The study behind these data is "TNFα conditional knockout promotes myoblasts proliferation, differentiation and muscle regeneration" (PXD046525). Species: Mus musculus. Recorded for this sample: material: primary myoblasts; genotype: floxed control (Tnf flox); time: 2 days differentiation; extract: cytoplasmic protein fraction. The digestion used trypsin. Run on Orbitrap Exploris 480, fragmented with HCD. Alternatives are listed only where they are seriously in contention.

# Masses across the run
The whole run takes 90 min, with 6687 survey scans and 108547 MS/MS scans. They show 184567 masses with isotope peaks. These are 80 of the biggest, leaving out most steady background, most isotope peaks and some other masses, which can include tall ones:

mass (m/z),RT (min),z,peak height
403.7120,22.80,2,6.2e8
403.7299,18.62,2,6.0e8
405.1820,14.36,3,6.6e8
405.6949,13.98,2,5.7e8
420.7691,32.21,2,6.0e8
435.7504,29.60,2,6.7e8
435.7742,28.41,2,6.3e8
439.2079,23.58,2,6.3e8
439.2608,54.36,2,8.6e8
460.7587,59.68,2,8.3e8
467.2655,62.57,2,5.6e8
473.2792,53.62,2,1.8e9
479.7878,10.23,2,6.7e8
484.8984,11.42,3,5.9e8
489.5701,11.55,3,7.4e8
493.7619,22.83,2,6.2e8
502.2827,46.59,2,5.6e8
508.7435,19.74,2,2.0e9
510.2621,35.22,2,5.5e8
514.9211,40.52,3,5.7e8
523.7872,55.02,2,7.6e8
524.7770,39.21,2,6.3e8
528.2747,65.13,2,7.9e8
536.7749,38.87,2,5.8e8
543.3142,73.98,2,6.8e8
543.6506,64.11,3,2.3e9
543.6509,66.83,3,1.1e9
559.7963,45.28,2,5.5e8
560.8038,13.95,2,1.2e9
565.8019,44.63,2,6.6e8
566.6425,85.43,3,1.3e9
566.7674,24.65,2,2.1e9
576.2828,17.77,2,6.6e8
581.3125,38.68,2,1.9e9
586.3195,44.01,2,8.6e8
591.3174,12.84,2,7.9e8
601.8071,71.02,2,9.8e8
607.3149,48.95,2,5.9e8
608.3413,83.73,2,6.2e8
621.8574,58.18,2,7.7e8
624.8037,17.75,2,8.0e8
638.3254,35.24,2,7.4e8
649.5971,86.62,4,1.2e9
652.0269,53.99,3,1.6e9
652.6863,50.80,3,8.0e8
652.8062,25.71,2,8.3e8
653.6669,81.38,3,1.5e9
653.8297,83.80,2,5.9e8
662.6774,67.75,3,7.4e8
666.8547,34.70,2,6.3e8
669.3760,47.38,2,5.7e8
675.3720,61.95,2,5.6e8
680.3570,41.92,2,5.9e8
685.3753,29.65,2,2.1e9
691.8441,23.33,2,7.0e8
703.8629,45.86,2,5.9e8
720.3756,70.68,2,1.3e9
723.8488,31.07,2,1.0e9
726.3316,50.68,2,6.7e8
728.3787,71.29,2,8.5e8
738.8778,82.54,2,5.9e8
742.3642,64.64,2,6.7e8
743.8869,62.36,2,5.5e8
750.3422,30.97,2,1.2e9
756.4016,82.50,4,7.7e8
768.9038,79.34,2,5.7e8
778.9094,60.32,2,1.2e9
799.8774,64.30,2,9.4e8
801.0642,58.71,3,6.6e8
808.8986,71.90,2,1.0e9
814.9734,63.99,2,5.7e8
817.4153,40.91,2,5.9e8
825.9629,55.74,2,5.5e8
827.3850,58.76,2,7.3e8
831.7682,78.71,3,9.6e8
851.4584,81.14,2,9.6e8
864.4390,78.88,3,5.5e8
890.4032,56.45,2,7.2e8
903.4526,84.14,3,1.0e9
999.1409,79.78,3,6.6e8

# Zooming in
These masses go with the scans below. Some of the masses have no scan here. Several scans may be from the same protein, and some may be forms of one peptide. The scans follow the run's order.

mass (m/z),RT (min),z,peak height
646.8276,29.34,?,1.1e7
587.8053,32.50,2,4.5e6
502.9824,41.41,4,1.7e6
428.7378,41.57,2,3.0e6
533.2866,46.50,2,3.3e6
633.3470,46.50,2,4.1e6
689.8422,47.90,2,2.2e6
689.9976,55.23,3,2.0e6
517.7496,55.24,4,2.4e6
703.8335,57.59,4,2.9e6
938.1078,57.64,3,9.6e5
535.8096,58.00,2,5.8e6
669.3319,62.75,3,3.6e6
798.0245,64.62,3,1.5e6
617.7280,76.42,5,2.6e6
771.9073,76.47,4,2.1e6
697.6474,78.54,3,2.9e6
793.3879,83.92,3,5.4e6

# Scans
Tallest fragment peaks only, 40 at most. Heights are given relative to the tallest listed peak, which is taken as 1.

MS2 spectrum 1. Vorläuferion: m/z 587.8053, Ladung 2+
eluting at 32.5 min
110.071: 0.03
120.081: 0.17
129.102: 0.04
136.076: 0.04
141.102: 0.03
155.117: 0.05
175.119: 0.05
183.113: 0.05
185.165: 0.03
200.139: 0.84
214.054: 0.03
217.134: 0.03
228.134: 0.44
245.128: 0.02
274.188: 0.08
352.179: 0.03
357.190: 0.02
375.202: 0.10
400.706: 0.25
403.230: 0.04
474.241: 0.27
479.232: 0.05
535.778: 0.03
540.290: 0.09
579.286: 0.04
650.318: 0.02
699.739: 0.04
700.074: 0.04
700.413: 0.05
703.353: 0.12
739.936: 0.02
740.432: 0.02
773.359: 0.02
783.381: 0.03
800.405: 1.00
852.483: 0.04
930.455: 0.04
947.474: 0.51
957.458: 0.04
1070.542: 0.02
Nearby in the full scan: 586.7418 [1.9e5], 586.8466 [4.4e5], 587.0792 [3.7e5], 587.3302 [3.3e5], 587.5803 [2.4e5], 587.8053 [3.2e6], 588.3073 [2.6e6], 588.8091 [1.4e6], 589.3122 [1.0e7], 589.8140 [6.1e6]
Candidate: NIFPYHEVR - confident, 99%
Ion assignments: 175.119 [y1], 274.188 [y2], 403.230 [y3], 540.290 [y4], 703.353 [y5], 352.179 [y5++], 800.405 [y6], 400.706 [y6++], 947.474 [y7], 474.241 [y7++], 228.134 [b2], 375.202 [b3], 783.381 [y6-NH3], 930.455 [y7-NH3], 357.190 [b3-H2O], 200.139 [a2], 579.286 [precursor-NH3++], 217.134 [int(FP-CO)], 245.128 [int(FP)], 110.071 [immonium H], 120.081 [immonium F], 136.076 [immonium Y]

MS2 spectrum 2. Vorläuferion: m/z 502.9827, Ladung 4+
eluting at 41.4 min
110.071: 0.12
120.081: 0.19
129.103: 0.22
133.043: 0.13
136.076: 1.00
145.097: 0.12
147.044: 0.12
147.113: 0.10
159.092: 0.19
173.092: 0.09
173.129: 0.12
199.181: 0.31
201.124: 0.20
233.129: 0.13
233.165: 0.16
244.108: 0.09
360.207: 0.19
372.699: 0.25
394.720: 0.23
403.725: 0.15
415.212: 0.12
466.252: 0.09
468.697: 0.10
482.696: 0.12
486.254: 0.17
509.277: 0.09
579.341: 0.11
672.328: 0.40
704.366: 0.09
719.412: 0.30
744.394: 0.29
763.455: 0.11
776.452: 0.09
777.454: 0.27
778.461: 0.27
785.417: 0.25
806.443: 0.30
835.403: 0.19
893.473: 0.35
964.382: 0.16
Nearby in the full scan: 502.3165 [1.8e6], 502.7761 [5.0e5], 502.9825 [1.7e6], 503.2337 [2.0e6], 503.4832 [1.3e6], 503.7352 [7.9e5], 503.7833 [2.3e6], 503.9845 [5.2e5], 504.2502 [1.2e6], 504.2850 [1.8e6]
Candidate: YGNKPEDC[Carbamidomethyl]PYLWAHMK - probable, 90%
Ion assignments: 147.113 [y1], 415.212 [y3], 486.254 [y4], 672.328 [y5], 785.417 [y6], 964.382 [b8], 482.696 [b8++], 129.103 [y1-H2O], 110.071 [immonium H], 133.043 [immonium C(cam)], 136.076 [immonium Y], 159.092 [immonium W]

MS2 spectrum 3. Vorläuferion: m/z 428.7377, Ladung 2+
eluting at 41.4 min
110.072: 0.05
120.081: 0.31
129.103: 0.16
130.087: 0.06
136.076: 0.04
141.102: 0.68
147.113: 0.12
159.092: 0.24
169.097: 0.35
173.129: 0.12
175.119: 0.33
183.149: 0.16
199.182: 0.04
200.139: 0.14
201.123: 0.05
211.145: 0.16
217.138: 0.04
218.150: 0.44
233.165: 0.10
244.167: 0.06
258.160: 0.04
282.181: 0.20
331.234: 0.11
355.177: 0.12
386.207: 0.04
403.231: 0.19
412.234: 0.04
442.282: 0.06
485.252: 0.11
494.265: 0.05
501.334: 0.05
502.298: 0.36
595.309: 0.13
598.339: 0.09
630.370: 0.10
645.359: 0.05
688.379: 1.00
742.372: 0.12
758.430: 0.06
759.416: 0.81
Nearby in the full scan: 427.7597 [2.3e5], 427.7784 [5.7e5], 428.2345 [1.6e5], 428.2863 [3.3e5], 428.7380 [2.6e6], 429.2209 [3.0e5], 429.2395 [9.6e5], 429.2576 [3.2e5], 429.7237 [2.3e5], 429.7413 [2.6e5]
Candidate: PAWVLDR - confident, 99%
Ion assignments: 175.119 [y1], 403.231 [y3], 502.298 [y4], 688.379 [y5], 759.416 [y6], 169.097 [b2], 355.177 [b3], 386.207 [y3-NH3], 141.102 [a2], 159.092 [immonium W]

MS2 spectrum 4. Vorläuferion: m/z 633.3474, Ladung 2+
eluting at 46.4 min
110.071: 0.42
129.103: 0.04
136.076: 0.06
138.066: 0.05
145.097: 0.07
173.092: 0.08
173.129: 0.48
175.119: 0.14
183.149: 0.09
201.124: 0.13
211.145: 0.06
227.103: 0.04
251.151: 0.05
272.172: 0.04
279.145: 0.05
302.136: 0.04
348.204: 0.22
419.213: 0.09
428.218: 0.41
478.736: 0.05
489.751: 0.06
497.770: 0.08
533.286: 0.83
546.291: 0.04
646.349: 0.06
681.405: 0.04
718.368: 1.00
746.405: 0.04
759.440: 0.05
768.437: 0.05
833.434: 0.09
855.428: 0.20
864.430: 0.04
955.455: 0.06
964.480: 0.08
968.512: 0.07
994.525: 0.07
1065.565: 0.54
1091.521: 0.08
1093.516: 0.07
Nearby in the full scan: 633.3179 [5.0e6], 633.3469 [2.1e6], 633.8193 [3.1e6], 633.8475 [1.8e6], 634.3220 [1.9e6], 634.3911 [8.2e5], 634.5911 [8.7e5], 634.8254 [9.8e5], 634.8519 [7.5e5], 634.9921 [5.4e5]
Candidate: TVPLHPYWPR - confident, 99%
Ion assignments: 175.119 [y1], 272.172 [y2], 718.368 [y5], 855.428 [y6], 428.218 [y6++], 968.512 [y7], 1065.565 [y8], 533.286 [y8++], 201.124 [b2], 994.525 [b8], 546.291 [b9++], 173.129 [a2], 183.149 [int(PL-CO)], 211.145 [int(PL)], 251.151 [int(LH)], 348.204 [int(PLH)], 110.071 [immonium H], 136.076 [immonium Y]

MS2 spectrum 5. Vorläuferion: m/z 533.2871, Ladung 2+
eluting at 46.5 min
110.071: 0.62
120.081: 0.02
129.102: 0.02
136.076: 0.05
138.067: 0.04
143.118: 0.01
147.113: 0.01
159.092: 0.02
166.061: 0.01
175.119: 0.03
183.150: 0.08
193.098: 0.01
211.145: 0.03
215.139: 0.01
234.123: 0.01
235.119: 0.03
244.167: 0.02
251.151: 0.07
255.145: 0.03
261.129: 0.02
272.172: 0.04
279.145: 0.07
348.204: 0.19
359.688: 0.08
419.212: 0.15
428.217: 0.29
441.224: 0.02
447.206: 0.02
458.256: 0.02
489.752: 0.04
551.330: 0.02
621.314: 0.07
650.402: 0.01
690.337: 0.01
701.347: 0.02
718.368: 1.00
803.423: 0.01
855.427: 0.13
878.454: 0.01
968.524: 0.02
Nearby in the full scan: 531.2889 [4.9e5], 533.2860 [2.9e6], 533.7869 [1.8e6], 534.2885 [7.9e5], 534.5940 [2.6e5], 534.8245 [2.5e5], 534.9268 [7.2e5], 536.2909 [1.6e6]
Relative to scan 4, this peptide measures about 200.12 Da lighter. The two peak together, so the shorter may have broken off the longer in the ion source. Shared peaks include that scan's y1, y2, y5, y6 and y6++.
Candidate: PLHPYWPR - confident, 99%
Ion assignments: 175.119 [y1], 272.172 [y2], 458.256 [y3], 621.314 [y4], 718.368 [y5], 359.688 [y5++], 855.427 [y6], 428.217 [y6++], 211.145 [b2], 348.204 [b3], 255.145 [y2-NH3], 441.224 [y3-NH3], 701.347 [y5-NH3], 183.150 [a2], 235.119 [int(HP)], 251.151 [int(LH)], 447.206 [int(PYW)], 110.071 [immonium H], 136.076 [immonium Y], 159.092 [immonium W]

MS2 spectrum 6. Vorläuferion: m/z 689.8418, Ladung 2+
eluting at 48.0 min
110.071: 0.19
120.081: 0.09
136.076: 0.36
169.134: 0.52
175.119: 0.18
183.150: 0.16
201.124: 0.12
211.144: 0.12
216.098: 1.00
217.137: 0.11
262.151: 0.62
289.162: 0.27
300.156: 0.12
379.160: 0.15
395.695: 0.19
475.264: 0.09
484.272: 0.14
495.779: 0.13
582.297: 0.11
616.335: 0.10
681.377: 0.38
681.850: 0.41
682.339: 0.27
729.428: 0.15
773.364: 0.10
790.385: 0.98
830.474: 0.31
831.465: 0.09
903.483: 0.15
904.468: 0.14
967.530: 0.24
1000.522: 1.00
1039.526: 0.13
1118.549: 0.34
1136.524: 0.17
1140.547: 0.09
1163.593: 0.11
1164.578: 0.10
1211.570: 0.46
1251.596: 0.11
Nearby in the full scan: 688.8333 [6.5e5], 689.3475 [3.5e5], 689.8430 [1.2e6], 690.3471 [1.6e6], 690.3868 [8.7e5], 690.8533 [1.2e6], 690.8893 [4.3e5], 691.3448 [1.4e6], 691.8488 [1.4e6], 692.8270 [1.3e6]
Candidate: TNYPLPGEAFNR - confident, 99%
Ion assignments: 175.119 [y1], 289.162 [y2], 790.385 [y7], 395.695 [y7++], 1000.522 [y9], 1163.593 [y10], 582.297 [y10++], 216.098 [b2], 379.160 [b3], 773.364 [y7-NH3], 183.150 [int(PL-CO)], 211.144 [int(PL)], 120.081 [immonium F], 136.076 [immonium Y]

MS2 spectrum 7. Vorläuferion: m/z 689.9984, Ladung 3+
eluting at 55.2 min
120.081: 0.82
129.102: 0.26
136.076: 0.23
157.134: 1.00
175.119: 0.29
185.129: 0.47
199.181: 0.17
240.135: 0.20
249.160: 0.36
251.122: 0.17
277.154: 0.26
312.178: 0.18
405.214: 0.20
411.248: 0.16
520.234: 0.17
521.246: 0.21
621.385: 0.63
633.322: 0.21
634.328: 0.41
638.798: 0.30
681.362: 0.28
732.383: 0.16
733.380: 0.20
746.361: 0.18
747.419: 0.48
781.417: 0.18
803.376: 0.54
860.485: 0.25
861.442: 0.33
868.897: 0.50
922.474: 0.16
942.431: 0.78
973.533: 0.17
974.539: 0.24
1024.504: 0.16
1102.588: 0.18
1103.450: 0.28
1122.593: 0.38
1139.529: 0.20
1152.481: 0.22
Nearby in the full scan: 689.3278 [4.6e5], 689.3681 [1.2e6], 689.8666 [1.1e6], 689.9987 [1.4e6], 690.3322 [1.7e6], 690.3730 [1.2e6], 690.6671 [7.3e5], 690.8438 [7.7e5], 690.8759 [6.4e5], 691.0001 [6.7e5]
Candidate: ALFMDITHDNEC[Carbamidomethyl]PIVHR - confident, 99%
Ion assignments: 175.119 [y1], 312.178 [y2], 411.248 [y3], 621.385 [y5], 781.417 [y6], 1024.504 [y8], 1139.529 [y9], 638.798 [y10++], 803.376 [y13++], 868.897 [y14++], 942.431 [y15++], 185.129 [b2], 157.134 [a2], 120.081 [immonium F]

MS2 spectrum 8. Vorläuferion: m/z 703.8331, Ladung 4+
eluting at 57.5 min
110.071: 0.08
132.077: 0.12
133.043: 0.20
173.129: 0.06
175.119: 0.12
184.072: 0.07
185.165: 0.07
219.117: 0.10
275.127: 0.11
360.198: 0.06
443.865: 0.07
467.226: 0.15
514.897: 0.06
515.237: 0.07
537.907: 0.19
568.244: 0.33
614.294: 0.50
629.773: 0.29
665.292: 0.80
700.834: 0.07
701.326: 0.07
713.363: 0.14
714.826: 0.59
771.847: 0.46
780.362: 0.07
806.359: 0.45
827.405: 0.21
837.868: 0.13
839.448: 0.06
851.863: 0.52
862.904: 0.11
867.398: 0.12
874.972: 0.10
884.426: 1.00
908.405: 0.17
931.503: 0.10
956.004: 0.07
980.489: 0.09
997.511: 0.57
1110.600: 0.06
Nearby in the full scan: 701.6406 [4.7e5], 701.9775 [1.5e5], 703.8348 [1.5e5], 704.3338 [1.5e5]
Candidate: HHLTSC[Carbamidomethyl]HQEQAVNC[Carbamidomethyl]LLGNVFYER - confident, 99%
Ion assignments: 175.119 [y1], 467.226 [y3], 614.294 [y4], 713.363 [y5], 827.405 [y6], 884.426 [y7], 997.511 [y8], 1110.600 [y9], 275.127 [b2], 629.773 [b10++], 665.292 [b11++], 443.865 [b11+++], 714.826 [b12++], 771.847 [b13++], 514.897 [b13+++], 851.863 [b14++], 568.244 [b14+++], 908.405 [b15++], 867.398 [y7-NH3], 980.489 [y8-NH3], 110.071 [immonium H], 133.043 [immonium C(cam)]

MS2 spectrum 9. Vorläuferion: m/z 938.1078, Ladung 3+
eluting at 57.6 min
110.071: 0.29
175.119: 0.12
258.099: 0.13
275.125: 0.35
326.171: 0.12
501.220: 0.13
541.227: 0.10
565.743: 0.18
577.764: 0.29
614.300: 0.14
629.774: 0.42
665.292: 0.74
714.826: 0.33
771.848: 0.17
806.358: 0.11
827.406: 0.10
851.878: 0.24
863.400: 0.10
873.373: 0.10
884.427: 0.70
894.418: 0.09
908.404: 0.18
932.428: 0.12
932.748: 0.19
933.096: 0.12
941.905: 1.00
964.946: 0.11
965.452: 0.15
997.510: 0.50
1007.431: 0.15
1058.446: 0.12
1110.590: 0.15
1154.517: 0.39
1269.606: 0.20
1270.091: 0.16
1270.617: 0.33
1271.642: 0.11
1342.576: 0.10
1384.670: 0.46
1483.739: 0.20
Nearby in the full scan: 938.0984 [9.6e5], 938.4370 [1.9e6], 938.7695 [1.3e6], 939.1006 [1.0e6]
Same neutral mass as scan 8, at another charge and at about the same time. Shared peaks include that scan's b13++, b15++, y1, y4, y6, y7, y8 and y9.
Candidate: HHLTSC[Carbamidomethyl]HQEQAVNC[Carbamidomethyl]LLGNVFYER - confident, 99%
Ion assignments: 175.119 [y1], 614.300 [y4], 827.406 [y6], 884.427 [y7], 997.510 [y8], 1110.590 [y9], 1270.617 [y10], 1384.670 [y11], 1483.739 [y12], 1269.606 [y21++], 275.125 [b2], 873.373 [b7], 501.220 [b8++], 565.743 [b9++], 629.774 [b10++], 665.292 [b11++], 714.826 [b12++], 771.848 [b13++], 908.404 [b15++], 964.946 [b16++], 932.428 [precursor-NH3+++], 110.071 [immonium H], 965.452 [b16++ 13C]

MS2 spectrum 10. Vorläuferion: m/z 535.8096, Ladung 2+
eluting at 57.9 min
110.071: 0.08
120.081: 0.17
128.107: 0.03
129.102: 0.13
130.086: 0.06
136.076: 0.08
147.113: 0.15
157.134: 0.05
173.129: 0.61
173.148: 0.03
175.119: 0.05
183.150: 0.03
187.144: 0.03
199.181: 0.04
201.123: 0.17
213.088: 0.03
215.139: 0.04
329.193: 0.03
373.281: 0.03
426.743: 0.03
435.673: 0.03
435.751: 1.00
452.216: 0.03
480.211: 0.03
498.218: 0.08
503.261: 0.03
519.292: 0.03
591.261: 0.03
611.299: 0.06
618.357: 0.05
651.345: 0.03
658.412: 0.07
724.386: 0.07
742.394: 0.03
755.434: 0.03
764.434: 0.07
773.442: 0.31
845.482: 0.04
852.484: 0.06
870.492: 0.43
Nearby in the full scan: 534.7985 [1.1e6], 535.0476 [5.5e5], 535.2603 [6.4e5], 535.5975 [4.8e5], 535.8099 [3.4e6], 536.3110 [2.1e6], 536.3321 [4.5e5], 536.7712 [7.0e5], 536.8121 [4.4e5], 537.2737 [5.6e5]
Candidate: TVPN[Deamidated]GLDILK - confident, 99%
Ion assignments: 147.113 [y1], 373.281 [y3], 658.412 [y6], 773.442 [y7], 870.492 [y8], 435.751 [y8++], 201.123 [b2], 129.102 [y1-H2O], 130.086 [y1-NH3], 755.434 [y7-H2O], 852.484 [y8-H2O], 426.743 [y8-H2O++], 452.216 [b5-H2O], 173.129 [a2], 213.088 [int(PN[Deamidated])], 498.218 [int(PN[Deamidated]GLD)], 611.299 [int(PN[Deamidated]GLDI)]

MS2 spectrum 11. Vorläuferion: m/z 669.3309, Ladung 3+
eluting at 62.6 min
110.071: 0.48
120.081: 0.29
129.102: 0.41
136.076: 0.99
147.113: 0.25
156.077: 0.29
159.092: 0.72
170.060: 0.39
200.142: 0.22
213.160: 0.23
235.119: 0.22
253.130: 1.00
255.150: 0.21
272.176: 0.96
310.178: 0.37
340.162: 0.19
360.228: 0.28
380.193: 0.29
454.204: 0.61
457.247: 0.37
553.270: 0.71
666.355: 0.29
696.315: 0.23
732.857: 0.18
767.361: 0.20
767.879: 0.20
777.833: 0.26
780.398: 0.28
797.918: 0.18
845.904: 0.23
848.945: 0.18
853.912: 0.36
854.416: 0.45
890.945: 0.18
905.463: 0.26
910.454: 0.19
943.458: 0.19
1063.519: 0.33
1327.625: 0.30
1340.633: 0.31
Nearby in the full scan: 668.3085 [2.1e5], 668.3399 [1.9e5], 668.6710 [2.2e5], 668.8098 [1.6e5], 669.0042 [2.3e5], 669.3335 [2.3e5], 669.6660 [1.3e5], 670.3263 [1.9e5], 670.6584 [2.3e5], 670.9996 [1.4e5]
Candidate: WILEHPESAYNLVNSPH - confident, 99%
Ion assignments: 156.077 [y1], 253.130 [y2], 340.162 [y3], 454.204 [y4], 553.270 [y5], 666.355 [y6], 780.398 [y7], 943.458 [y8], 1327.625 [y12], 732.857 [y13++], 853.912 [y15++], 910.454 [y16++], 905.463 [b7], 1063.519 [b9], 1340.633 [b11], 235.119 [y2-H2O], 767.879 [b13-H2O++], 272.176 [a2], 213.160 [int(LV)], 380.193 [int(LEH)], 110.071 [immonium H], 136.076 [immonium Y], 159.092 [immonium W], 854.416 [y15++ 13C]

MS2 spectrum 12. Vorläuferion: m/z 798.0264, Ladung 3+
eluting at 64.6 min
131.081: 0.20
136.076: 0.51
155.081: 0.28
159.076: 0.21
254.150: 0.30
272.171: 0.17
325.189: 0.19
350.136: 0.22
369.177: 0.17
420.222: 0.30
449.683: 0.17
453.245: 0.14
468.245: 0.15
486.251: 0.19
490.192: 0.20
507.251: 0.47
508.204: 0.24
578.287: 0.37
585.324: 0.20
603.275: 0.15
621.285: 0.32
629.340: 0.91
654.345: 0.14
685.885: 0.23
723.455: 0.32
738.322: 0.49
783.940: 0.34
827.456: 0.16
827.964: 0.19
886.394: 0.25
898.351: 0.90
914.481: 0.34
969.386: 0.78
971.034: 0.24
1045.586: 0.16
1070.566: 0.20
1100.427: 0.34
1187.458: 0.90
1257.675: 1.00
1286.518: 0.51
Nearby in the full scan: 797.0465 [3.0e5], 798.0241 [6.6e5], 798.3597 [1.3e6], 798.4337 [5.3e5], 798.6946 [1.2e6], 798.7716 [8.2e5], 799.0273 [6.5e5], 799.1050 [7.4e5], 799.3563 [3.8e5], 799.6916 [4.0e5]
Candidate: SAYDALPSTTVVSMAC[Carbamidomethyl]C[Carbamidomethyl]ASGSTR - confident, 99%
Ion assignments: 420.222 [y4], 507.251 [y5], 578.287 [y6], 738.322 [y7], 898.351 [y8], 449.683 [y8++], 969.386 [y9], 1100.427 [y10], 1187.458 [y11], 1286.518 [y12], 886.394 [y17++], 159.076 [b2], 508.204 [b5], 621.285 [b6], 490.192 [b5-H2O], 603.275 [b6-H2O], 131.081 [a2], 350.136 [int(AYD)], 585.324 [int(PSTTVV)], 136.076 [immonium Y]

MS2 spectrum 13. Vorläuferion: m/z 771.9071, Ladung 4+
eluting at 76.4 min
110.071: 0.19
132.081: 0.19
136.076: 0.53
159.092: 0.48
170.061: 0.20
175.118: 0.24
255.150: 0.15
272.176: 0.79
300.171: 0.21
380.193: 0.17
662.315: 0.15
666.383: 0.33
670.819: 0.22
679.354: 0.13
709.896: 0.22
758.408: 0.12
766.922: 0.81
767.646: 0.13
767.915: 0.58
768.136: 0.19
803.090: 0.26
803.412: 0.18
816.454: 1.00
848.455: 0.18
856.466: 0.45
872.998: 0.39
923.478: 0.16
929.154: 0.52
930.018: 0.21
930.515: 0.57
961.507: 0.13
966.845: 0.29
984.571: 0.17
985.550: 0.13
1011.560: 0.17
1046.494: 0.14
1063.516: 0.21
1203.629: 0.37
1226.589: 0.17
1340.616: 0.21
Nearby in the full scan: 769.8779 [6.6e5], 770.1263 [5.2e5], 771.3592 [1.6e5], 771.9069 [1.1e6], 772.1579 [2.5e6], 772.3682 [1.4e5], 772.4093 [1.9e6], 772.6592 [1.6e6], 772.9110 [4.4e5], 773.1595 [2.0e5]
Candidate: WILEHPESAYNLVNSPHLKPAWVLDR - confident, 99%
Ion assignments: 175.118 [y1], 856.466 [y7], 984.571 [y8], 666.383 [y11++], 709.896 [y12++], 766.922 [y13++], 816.454 [y14++], 872.998 [y15++], 930.018 [y16++], 1011.560 [y17++], 1203.629 [y21++], 848.455 [y22+++], 929.154 [y24+++], 966.845 [y25+++], 300.171 [b2], 679.354 [b5], 1063.516 [b9], 1226.589 [b10], 1340.616 [b11], 670.819 [b11++], 758.408 [b6-H2O], 272.176 [a2], 767.646 [precursor-NH3++++], 380.193 [int(LEH)], 110.071 [immonium H], 136.076 [immonium Y], 159.092 [immonium W]

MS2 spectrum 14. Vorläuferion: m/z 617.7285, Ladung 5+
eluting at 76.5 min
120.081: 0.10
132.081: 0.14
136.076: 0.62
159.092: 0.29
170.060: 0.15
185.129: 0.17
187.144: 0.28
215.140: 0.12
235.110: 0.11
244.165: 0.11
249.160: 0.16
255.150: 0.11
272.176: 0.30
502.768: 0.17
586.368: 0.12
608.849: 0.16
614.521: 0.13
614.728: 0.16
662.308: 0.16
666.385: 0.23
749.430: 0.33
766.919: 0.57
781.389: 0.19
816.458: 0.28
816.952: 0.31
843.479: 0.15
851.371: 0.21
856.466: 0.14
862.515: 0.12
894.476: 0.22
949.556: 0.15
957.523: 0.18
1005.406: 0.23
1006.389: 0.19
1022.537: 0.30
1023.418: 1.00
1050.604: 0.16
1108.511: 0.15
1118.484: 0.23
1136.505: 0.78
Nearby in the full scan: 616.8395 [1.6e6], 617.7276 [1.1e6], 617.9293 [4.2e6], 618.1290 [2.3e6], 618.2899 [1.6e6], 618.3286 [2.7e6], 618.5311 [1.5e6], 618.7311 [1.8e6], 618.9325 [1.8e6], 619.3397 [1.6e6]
The same neutral mass as scan 13, at another charge and at about the same time. Recurring here: that scan's y7, y11++, y13++ and y14++.
Candidate: WILEHPESAYNLVNSPHLKPAWVLDR - possible, 60%
Ion assignments: 856.466 [y7], 666.385 [y11++], 766.919 [y13++], 816.458 [y14++], 608.849 [y10-H2O++], 662.308 [b11-NH3++], 272.176 [a2], 136.076 [immonium Y], 159.092 [immonium W], 816.952 [y14++ 13C]

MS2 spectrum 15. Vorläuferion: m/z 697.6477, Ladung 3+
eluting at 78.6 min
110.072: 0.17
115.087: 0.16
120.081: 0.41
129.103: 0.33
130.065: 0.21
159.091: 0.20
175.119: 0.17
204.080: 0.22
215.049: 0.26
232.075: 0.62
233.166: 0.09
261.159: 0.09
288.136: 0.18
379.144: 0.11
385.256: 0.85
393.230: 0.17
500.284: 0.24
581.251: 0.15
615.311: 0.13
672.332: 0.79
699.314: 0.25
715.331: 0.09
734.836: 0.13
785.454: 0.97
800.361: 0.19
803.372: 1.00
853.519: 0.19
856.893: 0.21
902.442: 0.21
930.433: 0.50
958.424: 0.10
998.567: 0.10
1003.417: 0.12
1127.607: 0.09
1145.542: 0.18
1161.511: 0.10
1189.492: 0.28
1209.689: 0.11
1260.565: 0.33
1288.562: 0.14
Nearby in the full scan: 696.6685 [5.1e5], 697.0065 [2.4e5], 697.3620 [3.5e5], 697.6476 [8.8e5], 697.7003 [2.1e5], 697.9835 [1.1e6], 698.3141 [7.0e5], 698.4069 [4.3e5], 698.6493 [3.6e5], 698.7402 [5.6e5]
Candidate: AC[Carbamidomethyl]FLMAHN[Deamidated]GWVMGDDPLR - confident, 99%
Ion assignments: 175.119 [y1], 385.256 [y3], 500.284 [y4], 615.311 [y5], 672.332 [y6], 803.372 [y7], 902.442 [y8], 1145.542 [y10], 1260.565 [y11], 699.314 [y12++], 734.836 [y13++], 800.361 [y14++], 856.893 [y15++], 930.433 [y16++], 232.075 [b2], 379.144 [b3], 1003.417 [b9], 1189.492 [b10], 1288.562 [b11], 204.080 [a2], 233.166 [int(FL-CO)], 261.159 [int(FL)], 288.136 [int(VMG)], 110.072 [immonium H], 120.081 [immonium F], 159.091 [immonium W]

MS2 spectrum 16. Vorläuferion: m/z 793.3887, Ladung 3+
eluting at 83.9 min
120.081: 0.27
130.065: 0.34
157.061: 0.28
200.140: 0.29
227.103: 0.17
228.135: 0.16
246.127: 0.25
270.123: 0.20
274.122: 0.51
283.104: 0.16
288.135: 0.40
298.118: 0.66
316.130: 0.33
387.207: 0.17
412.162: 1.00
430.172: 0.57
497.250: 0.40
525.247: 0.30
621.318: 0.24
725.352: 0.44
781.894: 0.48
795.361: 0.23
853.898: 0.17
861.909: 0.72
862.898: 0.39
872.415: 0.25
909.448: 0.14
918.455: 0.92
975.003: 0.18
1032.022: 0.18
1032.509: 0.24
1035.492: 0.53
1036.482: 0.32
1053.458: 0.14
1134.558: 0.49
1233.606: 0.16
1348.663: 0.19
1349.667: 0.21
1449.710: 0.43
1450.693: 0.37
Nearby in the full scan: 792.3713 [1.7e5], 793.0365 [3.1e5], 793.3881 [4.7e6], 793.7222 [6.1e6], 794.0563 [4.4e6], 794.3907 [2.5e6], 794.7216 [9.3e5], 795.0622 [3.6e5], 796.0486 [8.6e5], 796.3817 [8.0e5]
Candidate: EWNILC[Carbamidomethyl]ITDVVYNHTATNSK - confident, 99%
Ion assignments: 621.318 [y6], 872.415 [y8], 1035.492 [y9], 1134.558 [y10], 1233.606 [y11], 1348.663 [y12], 1449.710 [y13], 725.352 [y13++], 781.894 [y14++], 861.909 [y15++], 918.455 [y16++], 975.003 [y17++], 1032.022 [y18++], 316.130 [b2], 430.172 [b3], 909.448 [y16-H2O++], 298.118 [b2-H2O], 412.162 [b3-H2O], 525.247 [b4-H2O], 288.135 [a2], 200.140 [int(NI-CO)], 228.135 [int(NI)], 246.127 [int(LC[Carbamidomethyl]-CO)], 274.122 [int(LC[Carbamidomethyl])], 387.207 [int(ILC[Carbamidomethyl])], 1349.667 [y12 13C]

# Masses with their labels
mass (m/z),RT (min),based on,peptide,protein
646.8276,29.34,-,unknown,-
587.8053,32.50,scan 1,NIFPYHEVR,Agl
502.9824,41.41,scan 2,YGNKPEDC[Carbamidomethyl]PYLWAHMK,Agl
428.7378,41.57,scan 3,PAWVLDR,Agl
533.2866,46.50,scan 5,PLHPYWPR,Ebp
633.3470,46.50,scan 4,TVPLHPYWPR,Ebp
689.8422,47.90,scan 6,TNYPLPGEAFNR,Agl
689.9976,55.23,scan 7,ALFMDITHDNEC[Carbamidomethyl]PIVHR,Agl
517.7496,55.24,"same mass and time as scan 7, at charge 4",ALFMDITHDNEC[Carbamidomethyl]PIVHR,Agl
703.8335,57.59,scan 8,HHLTSC[Carbamidomethyl]HQEQAVNC[Carbamidomethyl]LLGNVFYER,Agl
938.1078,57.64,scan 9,HHLTSC[Carbamidomethyl]HQEQAVNC[Carbamidomethyl]LLGNVFYER,Agl
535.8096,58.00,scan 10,TVPN[Deamidated]GLDILK,Agl
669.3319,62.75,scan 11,WILEHPESAYNLVNSPH,Agl
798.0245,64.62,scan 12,SAYDALPSTTVVSMAC[Carbamidomethyl]C[Carbamidomethyl]ASGSTR,Agl
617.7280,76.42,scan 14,WILEHPESAYNLVNSPHLKPAWVLDR (uncertain),"Agl, if the peptide is right"
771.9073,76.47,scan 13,WILEHPESAYNLVNSPHLKPAWVLDR,Agl
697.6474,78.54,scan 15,AC[Carbamidomethyl]FLMAHN[Deamidated]GWVMGDDPLR,Agl
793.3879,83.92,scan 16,EWNILC[Carbamidomethyl]ITDVVYNHTATNSK,Agl

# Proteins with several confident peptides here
- Scans 1, 2, 3, 6, 7, 8, 9, 10, 11, 12, 13, 15 and 16: 12 peptides of Glycogen debranching enzyme (Agl, F8VPN4). These scans cover residues 48-59, 207-252, 386-408, 452-469, 495-510, 619-658, 1167-1176 and 1304-1312 of its 1532 residues. Scan 14 may belong here too.
- Scans 4 and 5: 2 peptides of 3-beta-hydroxysteroid-Delta(8),Delta(7)-isomerase (Ebp, P70245). These scans cover residues 5-14 of its 230 residues.